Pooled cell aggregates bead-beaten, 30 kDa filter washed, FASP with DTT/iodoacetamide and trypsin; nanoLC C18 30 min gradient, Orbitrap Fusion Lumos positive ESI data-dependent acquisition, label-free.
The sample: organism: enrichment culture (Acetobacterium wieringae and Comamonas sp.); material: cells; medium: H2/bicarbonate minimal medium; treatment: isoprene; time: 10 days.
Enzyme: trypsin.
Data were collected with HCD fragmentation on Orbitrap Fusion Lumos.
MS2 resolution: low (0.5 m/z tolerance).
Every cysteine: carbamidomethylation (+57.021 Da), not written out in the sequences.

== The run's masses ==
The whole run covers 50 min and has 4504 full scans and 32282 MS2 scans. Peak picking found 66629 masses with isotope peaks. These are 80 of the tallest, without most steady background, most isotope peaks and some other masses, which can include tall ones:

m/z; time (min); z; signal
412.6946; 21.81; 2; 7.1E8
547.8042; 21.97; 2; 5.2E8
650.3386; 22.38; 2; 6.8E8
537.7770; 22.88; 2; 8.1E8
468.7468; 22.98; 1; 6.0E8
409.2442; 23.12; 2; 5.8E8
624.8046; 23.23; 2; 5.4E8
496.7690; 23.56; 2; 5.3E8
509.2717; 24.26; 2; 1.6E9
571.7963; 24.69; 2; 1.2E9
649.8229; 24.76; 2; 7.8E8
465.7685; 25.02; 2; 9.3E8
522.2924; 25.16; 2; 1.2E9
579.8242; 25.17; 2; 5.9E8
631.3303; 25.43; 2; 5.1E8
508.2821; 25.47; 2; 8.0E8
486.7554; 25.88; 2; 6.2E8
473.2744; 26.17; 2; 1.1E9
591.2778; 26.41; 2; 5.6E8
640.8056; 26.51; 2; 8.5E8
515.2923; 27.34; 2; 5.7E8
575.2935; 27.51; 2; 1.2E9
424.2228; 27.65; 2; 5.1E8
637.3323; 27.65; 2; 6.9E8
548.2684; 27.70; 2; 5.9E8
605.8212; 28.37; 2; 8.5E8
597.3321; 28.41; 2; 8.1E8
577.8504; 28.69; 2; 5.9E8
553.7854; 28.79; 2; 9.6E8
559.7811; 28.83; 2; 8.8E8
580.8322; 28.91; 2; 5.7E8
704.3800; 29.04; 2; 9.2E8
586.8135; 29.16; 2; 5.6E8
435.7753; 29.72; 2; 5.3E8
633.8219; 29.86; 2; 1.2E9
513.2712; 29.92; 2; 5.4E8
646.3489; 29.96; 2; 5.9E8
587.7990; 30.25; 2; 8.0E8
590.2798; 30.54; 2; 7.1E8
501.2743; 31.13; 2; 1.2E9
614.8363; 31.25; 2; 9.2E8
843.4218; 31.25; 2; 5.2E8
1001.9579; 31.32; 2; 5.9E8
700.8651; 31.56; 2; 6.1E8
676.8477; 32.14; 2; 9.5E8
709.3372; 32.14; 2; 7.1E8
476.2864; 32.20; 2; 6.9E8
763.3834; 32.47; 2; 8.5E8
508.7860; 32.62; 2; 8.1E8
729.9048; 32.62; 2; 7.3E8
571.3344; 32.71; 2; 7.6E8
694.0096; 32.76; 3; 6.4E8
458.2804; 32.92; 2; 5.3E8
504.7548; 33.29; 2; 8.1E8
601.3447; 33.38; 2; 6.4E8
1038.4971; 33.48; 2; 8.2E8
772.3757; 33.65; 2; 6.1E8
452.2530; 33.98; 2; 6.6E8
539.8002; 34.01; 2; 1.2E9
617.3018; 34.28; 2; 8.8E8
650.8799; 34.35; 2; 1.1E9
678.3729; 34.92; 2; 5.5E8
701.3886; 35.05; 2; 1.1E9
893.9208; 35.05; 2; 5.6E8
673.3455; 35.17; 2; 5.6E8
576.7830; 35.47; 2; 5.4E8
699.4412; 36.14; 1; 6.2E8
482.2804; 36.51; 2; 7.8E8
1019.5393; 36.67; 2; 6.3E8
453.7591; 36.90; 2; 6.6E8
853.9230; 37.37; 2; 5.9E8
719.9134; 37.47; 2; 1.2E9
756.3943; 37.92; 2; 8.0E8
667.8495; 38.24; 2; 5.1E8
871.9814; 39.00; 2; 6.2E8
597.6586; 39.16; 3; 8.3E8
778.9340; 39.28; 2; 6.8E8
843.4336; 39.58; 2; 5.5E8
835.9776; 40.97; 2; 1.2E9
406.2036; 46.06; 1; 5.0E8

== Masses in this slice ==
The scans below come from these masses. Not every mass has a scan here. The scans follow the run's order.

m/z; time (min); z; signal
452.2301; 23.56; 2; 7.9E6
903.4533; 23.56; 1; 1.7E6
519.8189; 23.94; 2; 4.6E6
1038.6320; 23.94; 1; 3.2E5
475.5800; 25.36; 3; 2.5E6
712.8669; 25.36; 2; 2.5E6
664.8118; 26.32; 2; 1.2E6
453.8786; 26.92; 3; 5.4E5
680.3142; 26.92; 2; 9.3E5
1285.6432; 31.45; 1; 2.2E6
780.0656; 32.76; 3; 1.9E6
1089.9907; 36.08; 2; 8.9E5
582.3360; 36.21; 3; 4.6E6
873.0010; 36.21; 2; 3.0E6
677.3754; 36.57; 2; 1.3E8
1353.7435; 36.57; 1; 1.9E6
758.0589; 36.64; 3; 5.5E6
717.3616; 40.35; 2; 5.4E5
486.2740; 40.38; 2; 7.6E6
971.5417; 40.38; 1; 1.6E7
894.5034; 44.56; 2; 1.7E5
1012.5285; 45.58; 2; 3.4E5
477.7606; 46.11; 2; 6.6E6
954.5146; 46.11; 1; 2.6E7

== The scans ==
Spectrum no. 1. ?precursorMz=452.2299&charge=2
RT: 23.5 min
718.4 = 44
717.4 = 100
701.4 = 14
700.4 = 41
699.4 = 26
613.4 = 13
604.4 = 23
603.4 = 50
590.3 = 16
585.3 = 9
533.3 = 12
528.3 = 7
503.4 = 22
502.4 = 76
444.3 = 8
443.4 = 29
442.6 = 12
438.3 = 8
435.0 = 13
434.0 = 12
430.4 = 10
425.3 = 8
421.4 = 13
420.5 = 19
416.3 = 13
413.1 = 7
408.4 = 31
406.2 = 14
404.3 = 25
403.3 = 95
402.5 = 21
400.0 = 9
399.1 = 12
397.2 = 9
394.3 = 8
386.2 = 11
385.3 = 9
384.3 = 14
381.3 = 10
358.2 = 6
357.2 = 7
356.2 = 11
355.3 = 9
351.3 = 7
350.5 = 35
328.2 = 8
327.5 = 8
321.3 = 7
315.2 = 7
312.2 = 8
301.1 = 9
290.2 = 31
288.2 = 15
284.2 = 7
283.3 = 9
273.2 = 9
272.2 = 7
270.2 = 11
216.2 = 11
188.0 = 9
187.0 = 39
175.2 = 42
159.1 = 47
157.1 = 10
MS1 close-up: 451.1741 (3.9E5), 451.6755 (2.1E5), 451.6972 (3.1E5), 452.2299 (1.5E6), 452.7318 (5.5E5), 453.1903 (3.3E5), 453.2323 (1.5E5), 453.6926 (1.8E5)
Proposed peptides:
1. GENTVIDR [99%]
Explained peaks:
159.1: a2
175.2: y1
187.0: b2
272.2: y2-18
273.2: a3 or y2-17
290.2: y2
301.1: b3
384.3: b4-18
386.2: y3-17
403.3: y3
404.3: y3 iso1
443.4: p-18^2
502.4: y4
503.4: y4 iso1
585.3: y5-18
603.4: y5
604.4: y5 iso1
699.4: y6-18
717.4: y6
718.4: y6 iso1

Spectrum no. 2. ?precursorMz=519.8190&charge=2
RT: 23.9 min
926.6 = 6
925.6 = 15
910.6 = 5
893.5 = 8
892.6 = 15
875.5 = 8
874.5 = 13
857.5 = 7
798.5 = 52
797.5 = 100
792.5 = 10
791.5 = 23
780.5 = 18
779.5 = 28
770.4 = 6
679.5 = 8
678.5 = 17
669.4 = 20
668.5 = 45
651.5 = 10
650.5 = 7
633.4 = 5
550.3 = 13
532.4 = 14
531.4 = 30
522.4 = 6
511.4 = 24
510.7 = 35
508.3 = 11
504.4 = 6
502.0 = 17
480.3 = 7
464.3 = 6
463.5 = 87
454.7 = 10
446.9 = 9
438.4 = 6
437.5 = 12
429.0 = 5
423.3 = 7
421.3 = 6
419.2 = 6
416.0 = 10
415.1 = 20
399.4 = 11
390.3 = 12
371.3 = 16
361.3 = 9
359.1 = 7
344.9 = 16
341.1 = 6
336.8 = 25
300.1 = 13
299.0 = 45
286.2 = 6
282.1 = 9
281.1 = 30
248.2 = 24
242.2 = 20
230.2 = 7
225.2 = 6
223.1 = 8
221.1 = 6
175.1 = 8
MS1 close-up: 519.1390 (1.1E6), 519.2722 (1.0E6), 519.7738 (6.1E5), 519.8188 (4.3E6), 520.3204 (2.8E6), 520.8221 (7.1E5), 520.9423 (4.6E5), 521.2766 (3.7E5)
Proposed peptides:
1. LKEHGLLTK [99%]
Explained peaks:
225.2: b2-17
230.2: y2-18
242.2: b2
248.2: y2
361.3: y3
371.3: b3
399.4: y7^2
446.9: b8^2
463.5: y8^2
480.3: a4
508.3: b4
510.7: p-18^2
531.4: y5
651.5: y6-17
668.5: y6
669.4: y6 iso1
678.5: b6
679.5: b6 iso1
779.5: y7-18
791.5: b7
792.5: b7 iso1
797.5: y7
798.5: y7 iso1
874.5: b8-18
892.6: b8
893.5: b8 iso1
925.6: y8
926.6: y8 iso1

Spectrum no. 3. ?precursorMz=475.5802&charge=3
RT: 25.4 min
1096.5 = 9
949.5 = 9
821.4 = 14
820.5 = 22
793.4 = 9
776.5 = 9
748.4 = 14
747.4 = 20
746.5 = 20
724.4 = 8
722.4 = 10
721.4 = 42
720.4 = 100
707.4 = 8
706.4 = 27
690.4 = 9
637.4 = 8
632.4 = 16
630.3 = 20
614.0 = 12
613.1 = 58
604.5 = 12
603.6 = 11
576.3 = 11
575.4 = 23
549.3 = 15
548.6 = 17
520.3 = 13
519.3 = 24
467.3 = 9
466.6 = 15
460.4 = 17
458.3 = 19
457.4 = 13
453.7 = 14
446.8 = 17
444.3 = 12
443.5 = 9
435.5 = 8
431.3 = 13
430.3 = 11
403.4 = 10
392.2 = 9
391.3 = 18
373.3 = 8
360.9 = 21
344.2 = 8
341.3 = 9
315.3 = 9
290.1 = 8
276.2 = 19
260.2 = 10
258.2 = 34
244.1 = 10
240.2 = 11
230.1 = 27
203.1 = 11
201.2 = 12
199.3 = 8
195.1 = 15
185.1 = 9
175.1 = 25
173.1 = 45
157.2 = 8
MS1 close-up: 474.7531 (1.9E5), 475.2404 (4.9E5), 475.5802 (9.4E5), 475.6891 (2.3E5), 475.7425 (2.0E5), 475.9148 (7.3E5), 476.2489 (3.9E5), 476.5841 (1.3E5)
Proposed peptides:
1. SLKADDYIKDEK [99%]
Explained peaks:
173.1: a2
201.2: b2
258.2: b5^2 or y2-18
276.2: y2
391.3: y3
446.8: y7-18^2 or y11^3
453.7: b8^2
519.3: y4
575.4: b10^2
613.1: y10^2
630.3: b6
632.4: y5
793.4: b7
1096.5: y9

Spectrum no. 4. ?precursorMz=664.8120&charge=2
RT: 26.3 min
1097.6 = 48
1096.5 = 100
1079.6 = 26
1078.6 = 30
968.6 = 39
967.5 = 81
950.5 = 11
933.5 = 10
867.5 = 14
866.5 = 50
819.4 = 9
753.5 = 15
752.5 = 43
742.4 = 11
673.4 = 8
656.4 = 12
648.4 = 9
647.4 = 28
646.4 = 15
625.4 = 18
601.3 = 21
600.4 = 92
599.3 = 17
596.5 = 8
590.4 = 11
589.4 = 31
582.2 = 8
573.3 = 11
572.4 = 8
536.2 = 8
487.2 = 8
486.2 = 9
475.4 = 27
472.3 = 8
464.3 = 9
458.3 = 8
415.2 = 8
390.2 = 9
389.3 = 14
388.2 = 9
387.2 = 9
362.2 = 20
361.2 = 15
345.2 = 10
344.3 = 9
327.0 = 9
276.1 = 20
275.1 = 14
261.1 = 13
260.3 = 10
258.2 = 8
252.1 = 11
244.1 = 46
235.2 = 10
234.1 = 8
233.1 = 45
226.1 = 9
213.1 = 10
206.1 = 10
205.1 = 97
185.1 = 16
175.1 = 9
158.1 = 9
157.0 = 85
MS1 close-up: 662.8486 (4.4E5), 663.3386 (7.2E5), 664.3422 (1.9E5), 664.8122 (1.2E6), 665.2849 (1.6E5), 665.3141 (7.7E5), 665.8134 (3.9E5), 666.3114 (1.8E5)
Proposed peptides:
1. TMETNYNNTLK [99%]
Explained peaks:
205.1: a2
233.1: b2
260.3: y2
344.3: y3-17 or b3-18
361.2: y3
362.2: b3
475.4: y4
572.4: y5-17
589.4: y5
590.4: y5 iso1
752.5: y6
753.5: y6 iso1
866.5: y7
867.5: y7 iso1
950.5: y8-17 or b8-18
967.5: y8
968.6: y8 iso1
1096.5: y9
1097.6: y9 iso1

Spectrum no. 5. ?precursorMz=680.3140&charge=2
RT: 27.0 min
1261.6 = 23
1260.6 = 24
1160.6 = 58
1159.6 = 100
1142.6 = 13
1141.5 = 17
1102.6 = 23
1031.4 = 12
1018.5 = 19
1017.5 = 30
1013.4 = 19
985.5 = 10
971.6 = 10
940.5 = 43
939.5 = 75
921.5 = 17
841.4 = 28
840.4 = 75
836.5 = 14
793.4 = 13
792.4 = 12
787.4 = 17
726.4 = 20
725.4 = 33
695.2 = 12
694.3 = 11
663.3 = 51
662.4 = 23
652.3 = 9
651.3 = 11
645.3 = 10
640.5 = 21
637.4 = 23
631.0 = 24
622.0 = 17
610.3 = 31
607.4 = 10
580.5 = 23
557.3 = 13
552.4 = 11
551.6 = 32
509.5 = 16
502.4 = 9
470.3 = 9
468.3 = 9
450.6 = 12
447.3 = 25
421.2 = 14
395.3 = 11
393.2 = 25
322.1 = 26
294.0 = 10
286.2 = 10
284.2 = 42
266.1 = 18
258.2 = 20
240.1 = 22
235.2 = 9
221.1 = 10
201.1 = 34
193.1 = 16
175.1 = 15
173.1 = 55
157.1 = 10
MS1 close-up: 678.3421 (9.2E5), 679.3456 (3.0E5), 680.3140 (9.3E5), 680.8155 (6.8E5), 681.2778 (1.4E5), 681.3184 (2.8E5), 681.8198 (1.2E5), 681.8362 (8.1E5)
Proposed peptides:
1. VTGYVDDYYHK [99%]
Explained peaks:
173.1: a2
201.1: b2
240.1: b3-18
258.2: b3
266.1: y2-18
284.2: y2
393.2: a4
421.2: b4
447.3: y3
470.3: y7^2
502.4: b5-18
551.6: y8^2
580.5: y9^2
607.4: b10^2 or a6
610.3: y4
631.0: y10^2
725.4: y5
726.4: y5 iso1
840.4: y6
841.4: y6 iso1
921.5: y7-18
939.5: y7
940.5: y7 iso1
1102.6: y8
1141.5: y9-18
1159.6: y9
1160.6: y9 iso1
1260.6: y10
1261.6: y10 iso1

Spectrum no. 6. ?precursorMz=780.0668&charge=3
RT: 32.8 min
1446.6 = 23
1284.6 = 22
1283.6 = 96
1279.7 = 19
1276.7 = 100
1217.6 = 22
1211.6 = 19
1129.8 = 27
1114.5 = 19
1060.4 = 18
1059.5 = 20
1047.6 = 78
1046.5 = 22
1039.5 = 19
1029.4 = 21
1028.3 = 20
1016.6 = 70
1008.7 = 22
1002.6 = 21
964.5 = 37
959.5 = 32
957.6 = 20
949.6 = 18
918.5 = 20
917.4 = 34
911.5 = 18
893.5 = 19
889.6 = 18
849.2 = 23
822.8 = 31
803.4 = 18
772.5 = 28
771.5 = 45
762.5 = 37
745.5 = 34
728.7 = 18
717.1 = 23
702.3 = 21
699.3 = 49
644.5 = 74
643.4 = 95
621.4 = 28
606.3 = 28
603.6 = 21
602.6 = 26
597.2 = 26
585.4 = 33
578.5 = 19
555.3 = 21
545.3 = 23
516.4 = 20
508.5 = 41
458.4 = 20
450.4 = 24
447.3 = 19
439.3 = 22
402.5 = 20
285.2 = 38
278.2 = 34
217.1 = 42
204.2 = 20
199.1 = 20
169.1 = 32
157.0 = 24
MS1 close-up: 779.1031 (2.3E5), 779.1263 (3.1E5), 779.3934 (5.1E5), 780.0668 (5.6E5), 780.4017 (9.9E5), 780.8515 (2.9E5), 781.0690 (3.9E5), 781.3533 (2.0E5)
Proposed peptides:
1. IMSEYAHNITGIDIHPGATIGK [85%]
Explained peaks:
204.2: y2
217.1: a2
447.3: y9^2
606.3: b5-18
643.4: y7
822.8: y16^2
893.5: y9
1002.6: b19-18^2
1008.7: y10
1047.6: y20^2
1059.5: b9
1217.6: b11
1279.7: y13

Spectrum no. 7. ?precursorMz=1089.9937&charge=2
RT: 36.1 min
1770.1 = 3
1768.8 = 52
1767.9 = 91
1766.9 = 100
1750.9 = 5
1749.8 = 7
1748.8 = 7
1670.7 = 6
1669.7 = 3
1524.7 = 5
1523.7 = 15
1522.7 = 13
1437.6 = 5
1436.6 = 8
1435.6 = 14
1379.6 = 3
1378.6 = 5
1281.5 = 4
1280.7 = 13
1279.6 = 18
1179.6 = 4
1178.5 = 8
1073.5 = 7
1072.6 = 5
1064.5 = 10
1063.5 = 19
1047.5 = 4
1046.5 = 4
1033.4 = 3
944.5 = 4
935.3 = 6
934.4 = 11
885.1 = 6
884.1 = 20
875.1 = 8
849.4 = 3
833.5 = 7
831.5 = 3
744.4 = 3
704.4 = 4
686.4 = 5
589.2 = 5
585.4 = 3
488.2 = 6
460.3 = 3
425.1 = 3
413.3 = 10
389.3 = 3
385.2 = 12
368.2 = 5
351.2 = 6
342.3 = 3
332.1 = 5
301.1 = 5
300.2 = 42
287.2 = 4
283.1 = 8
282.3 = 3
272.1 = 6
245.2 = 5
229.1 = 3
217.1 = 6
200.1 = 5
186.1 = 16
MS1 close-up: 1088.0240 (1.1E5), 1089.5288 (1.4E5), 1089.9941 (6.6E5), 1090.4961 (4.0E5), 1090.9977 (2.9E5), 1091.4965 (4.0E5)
Proposed peptides:
1. ANNIPFSGVTDETFTCSYR [99%]
Explained peaks:
186.1: b2
272.1: a3
283.1: b3-17
300.2: b3
385.2: a4
413.3: b4
585.4: y4
686.4: y5
744.4: b7
833.5: y6
875.1: y15-18^2
884.1: y15^2
934.4: y7
935.3: y7 iso1
1046.5: y8-17
1063.5: y8
1064.5: y8 iso1
1178.5: y9
1179.6: y9 iso1
1279.6: y10
1280.7: y10 iso1
1378.6: y11
1379.6: y11 iso1
1435.6: y12
1436.6: y12 iso1
1522.7: y13
1523.7: y13 iso1
1669.7: y14
1748.8: y15-18
1766.9: y15
1767.9: y15 iso1

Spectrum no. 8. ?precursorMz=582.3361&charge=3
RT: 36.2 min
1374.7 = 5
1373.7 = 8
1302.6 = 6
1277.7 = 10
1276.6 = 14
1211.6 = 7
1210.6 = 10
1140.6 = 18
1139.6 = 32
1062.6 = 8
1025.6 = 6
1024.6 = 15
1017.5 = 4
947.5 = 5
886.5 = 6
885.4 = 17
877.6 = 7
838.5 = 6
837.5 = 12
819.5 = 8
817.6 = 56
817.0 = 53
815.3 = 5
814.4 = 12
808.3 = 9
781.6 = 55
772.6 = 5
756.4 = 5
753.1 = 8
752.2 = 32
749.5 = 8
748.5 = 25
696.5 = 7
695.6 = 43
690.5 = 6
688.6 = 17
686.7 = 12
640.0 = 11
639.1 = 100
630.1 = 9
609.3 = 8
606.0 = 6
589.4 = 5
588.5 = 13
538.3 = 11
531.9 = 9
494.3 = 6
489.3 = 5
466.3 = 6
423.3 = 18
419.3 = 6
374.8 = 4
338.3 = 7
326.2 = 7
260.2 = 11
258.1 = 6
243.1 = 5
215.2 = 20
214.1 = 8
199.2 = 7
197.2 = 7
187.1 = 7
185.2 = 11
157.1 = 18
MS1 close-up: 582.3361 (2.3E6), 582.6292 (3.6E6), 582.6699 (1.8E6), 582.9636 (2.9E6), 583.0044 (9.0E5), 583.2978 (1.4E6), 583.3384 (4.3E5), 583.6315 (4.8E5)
Proposed peptides:
1. EIILTLDKETETVLK [99%]
Explained peaks:
215.2: a2
243.1: b2
260.2: y2
338.3: b3-18
531.9: y9^2
588.5: y10^2
630.1: y11-18^2
639.1: y11^2
686.7: y12-18^2
690.5: y6
695.6: y12^2
752.2: y13^2
808.3: y14^2
819.5: y7
947.5: y8
1062.6: y9
1276.6: y11
1277.7: y11 iso1

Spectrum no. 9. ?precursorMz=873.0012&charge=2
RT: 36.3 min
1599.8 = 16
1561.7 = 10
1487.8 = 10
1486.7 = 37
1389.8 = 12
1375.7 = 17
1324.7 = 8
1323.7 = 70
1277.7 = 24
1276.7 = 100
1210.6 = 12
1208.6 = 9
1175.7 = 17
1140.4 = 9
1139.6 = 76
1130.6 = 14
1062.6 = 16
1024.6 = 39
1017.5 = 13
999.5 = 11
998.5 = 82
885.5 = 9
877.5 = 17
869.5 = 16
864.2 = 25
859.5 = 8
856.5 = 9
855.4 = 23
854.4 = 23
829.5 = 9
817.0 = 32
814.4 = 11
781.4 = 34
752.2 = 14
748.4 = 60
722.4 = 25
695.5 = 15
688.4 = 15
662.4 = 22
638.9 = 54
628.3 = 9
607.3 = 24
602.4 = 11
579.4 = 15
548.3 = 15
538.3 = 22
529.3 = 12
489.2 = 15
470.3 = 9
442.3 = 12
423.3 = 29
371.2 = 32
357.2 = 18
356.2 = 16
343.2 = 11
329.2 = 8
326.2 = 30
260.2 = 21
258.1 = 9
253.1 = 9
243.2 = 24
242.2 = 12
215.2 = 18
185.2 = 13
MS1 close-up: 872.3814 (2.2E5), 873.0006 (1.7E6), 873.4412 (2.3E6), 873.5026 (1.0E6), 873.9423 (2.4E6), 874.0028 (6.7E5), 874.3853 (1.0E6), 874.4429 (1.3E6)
Same neutral mass as scan 8, in a different charge state and at about the same time. The peaks in common include scan 8's b2, y2, y9, y11, y11^2, y12^2 and y13^2.
Proposed peptides:
1. EIILTLDKETETVLK [90%]
Explained peaks:
215.2: a2
242.2: y2-18
243.2: b2
260.2: y2
356.2: b3
442.3: y4-18
638.9: y11^2
695.5: y12^2
752.2: y13^2
864.2: p-18^2
1062.6: y9
1139.6: b10-17
1140.4: b10-17 iso1
1175.7: y10
1276.7: y11
1277.7: y11 iso1
1389.8: y12

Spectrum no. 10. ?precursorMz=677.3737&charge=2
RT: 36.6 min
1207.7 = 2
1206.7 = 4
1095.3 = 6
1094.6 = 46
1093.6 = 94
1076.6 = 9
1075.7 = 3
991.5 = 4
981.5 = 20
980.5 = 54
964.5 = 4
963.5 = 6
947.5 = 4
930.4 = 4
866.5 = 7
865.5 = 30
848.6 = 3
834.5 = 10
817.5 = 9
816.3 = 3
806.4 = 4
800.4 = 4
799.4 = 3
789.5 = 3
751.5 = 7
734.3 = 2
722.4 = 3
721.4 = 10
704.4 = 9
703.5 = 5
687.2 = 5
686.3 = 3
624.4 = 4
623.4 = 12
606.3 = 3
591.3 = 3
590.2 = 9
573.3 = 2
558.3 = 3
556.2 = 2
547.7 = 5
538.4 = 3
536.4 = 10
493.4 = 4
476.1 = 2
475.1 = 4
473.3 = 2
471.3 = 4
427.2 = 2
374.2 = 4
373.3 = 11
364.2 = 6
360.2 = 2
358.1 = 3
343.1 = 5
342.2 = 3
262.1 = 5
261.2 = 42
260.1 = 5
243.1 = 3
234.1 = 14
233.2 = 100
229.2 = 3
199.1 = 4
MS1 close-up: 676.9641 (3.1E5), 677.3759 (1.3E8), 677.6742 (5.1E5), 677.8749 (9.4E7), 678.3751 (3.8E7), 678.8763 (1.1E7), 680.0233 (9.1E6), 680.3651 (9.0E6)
Proposed peptides:
1. FILDNQSYLIK [99%]
Explained peaks:
233.2: a2
260.1: y2
261.2: b2
373.3: y3
471.3: b4-18
536.4: y4
606.3: y5-17
623.4: y5
624.4: y5 iso1
703.5: a6
751.5: y6
800.4: b7-18
865.5: y7
866.5: y7 iso1
980.5: y8
981.5: b8
1075.7: y9-18
1076.6: b9-18 or y9-17
1093.6: y9
1206.7: y10
1207.7: b10

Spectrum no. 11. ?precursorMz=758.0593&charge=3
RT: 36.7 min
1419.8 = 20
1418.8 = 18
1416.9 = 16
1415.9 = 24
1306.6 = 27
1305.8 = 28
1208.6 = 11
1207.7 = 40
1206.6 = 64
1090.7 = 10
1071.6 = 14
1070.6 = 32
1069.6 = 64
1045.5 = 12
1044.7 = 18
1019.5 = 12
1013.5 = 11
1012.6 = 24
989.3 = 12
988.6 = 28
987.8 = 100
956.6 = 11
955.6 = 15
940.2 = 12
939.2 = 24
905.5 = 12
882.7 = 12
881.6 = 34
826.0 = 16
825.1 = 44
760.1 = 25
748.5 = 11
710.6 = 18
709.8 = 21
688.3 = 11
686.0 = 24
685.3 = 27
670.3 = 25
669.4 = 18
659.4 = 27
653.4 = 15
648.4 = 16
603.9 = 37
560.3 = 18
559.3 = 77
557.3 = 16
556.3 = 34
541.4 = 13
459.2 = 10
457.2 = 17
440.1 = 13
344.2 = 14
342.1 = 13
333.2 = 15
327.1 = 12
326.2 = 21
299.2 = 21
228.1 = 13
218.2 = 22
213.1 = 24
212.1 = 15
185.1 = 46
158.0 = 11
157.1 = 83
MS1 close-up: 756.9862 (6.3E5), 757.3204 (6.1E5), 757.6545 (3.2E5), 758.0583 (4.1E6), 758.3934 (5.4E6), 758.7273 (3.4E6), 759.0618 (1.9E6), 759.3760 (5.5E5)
Proposed peptides:
1. AINPDIMVIVHGGPVAEPEDAK [99%]
Explained peaks:
157.1: a2
185.1: b2
218.2: y2
299.2: b3
333.2: y3
559.3: y5
560.3: y5 iso1
603.9: y12^2
653.4: y13^2
659.4: b13^2
670.3: y6-18
688.3: y6
709.8: y14^2
748.5: b15-18^2
825.1: y16^2
881.6: y17^2
939.2: y18^2
955.6: y9
956.6: y9 iso1
987.8: y19^2
1012.6: y10
1013.5: y10 iso1
1044.7: y20^2
1069.6: y11
1070.6: y11 iso1
1206.6: y12
1207.7: y12 iso1
1305.8: y13
1306.6: y13 iso1
1418.8: y14

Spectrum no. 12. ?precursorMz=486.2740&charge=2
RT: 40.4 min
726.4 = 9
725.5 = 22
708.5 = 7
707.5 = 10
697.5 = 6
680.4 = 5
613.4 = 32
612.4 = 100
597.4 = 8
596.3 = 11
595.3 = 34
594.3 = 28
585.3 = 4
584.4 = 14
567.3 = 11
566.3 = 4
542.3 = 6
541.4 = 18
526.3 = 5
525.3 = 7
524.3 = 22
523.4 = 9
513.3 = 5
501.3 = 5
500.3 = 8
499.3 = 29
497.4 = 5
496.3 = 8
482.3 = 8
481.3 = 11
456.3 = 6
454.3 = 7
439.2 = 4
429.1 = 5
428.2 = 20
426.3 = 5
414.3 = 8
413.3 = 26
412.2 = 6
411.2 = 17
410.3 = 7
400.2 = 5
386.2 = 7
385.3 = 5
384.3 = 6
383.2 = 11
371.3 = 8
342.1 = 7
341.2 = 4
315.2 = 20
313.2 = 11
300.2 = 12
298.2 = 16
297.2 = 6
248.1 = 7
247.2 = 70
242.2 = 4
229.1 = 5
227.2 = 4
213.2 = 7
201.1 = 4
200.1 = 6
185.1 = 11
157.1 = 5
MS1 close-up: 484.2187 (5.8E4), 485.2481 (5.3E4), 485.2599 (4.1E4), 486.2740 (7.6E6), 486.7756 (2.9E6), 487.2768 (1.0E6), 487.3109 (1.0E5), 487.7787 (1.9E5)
Proposed peptides:
1. QADILAIVE [99%]
Explained peaks:
200.1: b2
247.2: y2
297.2: b3-18
298.2: b3-17
315.2: b3
400.2: a4
410.3: b4-18
411.2: b4-17
412.2: b4-17 iso1
413.3: y4-18
414.3: y4-18 iso1
428.2: b4
429.1: b4 iso1
513.3: a5
523.4: b5-18
524.3: b5-17
525.3: b5-17 iso1
541.4: b5
542.3: b5 iso1
584.4: a6
594.3: b6-18
595.3: b6-17
596.3: b6-17 iso1
612.4: b6
613.4: b6 iso1
697.5: a7
707.5: b7-18
725.5: b7
726.4: b7 iso1

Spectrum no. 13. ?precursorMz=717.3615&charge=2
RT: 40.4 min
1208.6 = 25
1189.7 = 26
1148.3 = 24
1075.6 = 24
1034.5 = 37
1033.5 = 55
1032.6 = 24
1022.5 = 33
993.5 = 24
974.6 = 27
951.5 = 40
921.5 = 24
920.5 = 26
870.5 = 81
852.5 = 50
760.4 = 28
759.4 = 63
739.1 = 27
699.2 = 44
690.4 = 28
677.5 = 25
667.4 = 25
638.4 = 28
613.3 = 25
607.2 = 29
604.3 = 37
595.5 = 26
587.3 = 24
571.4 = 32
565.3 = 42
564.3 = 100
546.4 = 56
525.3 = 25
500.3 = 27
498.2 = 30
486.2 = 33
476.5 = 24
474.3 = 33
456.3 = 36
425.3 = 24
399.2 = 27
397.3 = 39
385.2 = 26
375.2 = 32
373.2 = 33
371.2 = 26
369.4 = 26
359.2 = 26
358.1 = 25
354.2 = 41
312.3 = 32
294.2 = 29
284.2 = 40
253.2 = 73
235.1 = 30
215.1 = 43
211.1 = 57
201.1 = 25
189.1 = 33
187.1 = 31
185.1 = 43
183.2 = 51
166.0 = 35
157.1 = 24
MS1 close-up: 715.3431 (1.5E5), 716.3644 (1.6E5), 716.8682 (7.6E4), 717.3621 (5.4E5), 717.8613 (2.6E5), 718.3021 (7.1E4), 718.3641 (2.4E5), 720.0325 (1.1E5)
Proposed peptides:
1. VSADTPADIPLTSF [99%]
Explained peaks:
166.0: y1
187.1: b2
253.2: y2
354.2: y3
373.2: b4
456.3: b5-18
474.3: b5
564.3: y5
565.3: y5 iso1
571.4: b6
677.5: y6
852.5: b9-18
870.5: b9

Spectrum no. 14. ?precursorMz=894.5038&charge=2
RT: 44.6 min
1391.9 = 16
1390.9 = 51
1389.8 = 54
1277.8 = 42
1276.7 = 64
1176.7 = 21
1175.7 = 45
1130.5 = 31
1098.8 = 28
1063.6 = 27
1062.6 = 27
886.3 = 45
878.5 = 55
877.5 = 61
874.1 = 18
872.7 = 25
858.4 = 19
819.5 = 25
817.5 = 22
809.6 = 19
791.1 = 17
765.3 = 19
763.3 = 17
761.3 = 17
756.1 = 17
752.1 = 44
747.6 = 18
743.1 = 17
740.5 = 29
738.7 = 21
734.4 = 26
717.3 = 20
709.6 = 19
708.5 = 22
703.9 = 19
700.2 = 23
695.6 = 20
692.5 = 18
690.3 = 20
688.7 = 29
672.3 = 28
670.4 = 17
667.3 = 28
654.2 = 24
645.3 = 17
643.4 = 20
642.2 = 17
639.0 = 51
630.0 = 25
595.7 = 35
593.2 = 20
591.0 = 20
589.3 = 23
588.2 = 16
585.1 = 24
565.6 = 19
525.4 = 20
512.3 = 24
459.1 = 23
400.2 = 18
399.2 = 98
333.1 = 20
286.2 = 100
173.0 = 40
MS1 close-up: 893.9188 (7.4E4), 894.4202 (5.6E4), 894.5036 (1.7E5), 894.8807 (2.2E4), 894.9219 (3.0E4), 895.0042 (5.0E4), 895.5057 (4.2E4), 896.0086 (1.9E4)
Against scan 9, this peptide measures about 43.01 Da heavier. Recurring here: scan 9's y9, y10, y11, y11^2, y12, y12^2 and y13^2. Shifted by that mass: that scan's b2 to 286.2, b3 to 399.2.
Proposed peptides:
1. (carb)-EIILTLDKETETVLK [90%]
Explained peaks:
173.0: b1
286.2: b2
399.2: b3
400.2: b3 iso1
512.3: b4
589.3: y5
639.0: y11^2
690.3: y6
695.6: y12^2
708.5: b6-18
752.1: y13^2
819.5: y7
886.3: p-17^2
1062.6: y9
1098.8: b9
1175.7: y10
1176.7: y10 iso1
1276.7: y11
1277.8: y11 iso1
1389.8: y12
1390.9: y12 iso1

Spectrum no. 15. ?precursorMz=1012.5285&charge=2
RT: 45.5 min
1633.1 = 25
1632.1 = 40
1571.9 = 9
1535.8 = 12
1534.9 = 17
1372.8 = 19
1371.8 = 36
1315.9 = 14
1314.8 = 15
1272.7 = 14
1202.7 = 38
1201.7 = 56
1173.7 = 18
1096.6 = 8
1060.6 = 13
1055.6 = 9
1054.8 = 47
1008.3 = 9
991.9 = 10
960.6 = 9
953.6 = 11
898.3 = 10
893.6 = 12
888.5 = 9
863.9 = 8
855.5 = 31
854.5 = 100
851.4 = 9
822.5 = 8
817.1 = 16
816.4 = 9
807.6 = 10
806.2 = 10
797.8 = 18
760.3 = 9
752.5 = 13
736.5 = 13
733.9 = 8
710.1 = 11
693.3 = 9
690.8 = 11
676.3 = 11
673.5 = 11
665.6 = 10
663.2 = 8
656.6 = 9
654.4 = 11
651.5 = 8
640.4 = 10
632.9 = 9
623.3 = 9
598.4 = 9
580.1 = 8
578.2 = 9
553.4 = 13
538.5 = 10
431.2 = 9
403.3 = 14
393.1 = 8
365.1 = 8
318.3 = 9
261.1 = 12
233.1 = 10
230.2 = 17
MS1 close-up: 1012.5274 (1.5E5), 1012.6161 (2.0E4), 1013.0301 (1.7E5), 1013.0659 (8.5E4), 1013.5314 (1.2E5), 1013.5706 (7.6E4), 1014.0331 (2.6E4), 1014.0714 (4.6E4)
Proposed peptides:
1. DNYPYGLFTVPLEQIVR [99%]
Explained peaks:
230.2: b2
365.1: a3
393.1: b3
693.3: b6-17
854.5: y7
855.5: y7 iso1
953.6: y8
1054.8: y9
1055.6: y9 iso1
1201.7: y10
1202.7: y10 iso1
1314.8: y11
1315.9: y11 iso1
1371.8: y12
1372.8: y12 iso1
1534.9: y13
1535.8: y13 iso1
1632.1: y14
1633.1: y14 iso1

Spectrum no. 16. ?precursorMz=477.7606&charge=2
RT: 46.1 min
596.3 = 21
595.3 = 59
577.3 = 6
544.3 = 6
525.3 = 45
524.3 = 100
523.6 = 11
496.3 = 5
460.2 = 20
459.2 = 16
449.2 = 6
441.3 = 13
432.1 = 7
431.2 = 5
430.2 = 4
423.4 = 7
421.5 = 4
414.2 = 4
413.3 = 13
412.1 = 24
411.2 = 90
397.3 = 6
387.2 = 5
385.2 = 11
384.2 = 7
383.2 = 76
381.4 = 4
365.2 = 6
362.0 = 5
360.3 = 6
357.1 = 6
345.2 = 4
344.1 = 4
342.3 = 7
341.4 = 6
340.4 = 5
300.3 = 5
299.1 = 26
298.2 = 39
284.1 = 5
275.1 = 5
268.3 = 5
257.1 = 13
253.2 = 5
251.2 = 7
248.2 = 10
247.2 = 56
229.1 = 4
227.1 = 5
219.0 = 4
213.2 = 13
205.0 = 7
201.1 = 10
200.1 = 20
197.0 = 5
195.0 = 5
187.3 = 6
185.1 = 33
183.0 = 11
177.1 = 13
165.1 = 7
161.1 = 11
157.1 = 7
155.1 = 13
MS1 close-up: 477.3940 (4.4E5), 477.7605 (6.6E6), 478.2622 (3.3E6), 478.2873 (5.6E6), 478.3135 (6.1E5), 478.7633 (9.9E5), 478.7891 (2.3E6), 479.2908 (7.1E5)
Compared with scan 12, this peptide measures about 17.03 Da lighter. Shared peaks include scan 12's y2. Shifted by that mass: scan 12's b2 to 183.0, b3 to 298.2, b4 to 411.2, b5 to 524.3, b6 to 595.3.
Proposed peptides:
1. (pyro)-QADILAIVE [99%]
Explained peaks:
155.1: a2
165.1: b2-18
183.0: b2
247.2: y2
298.2: b3
342.3: y3-18
360.3: y3
411.2: b4
412.1: b4 iso1
431.2: y4
524.3: b5
525.3: b5 iso1
544.3: y5
595.3: b6
596.3: b6 iso1

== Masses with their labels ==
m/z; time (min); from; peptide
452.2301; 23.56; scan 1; GENTVIDR
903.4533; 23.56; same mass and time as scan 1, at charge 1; GENTVIDR
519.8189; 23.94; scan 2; LKEHGLLTK
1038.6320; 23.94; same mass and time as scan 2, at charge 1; LKEHGLLTK
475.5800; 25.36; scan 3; SLKADDYIKDEK
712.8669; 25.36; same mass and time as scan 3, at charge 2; SLKADDYIKDEK
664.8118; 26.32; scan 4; TMETNYNNTLK
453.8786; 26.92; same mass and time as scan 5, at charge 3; VTGYVDDYYHK
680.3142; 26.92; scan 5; VTGYVDDYYHK
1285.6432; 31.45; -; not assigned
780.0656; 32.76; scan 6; IMSEYAHNITGIDIHPGATIGK
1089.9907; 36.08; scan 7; ANNIPFSGVTDETFTCSYR
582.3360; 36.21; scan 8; EIILTLDKETETVLK
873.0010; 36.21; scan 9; EIILTLDKETETVLK
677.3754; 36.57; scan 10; FILDNQSYLIK
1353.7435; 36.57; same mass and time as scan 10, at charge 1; FILDNQSYLIK
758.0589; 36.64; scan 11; AINPDIMVIVHGGPVAEPEDAK
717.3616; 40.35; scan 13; VSADTPADIPLTSF
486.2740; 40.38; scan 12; QADILAIVE
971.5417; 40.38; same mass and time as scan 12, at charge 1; QADILAIVE
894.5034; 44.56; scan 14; (carb)-EIILTLDKETETVLK
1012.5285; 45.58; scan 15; DNYPYGLFTVPLEQIVR
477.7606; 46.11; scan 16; (pyro)-QADILAIVE
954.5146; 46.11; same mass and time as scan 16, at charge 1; (pyro)-QADILAIVE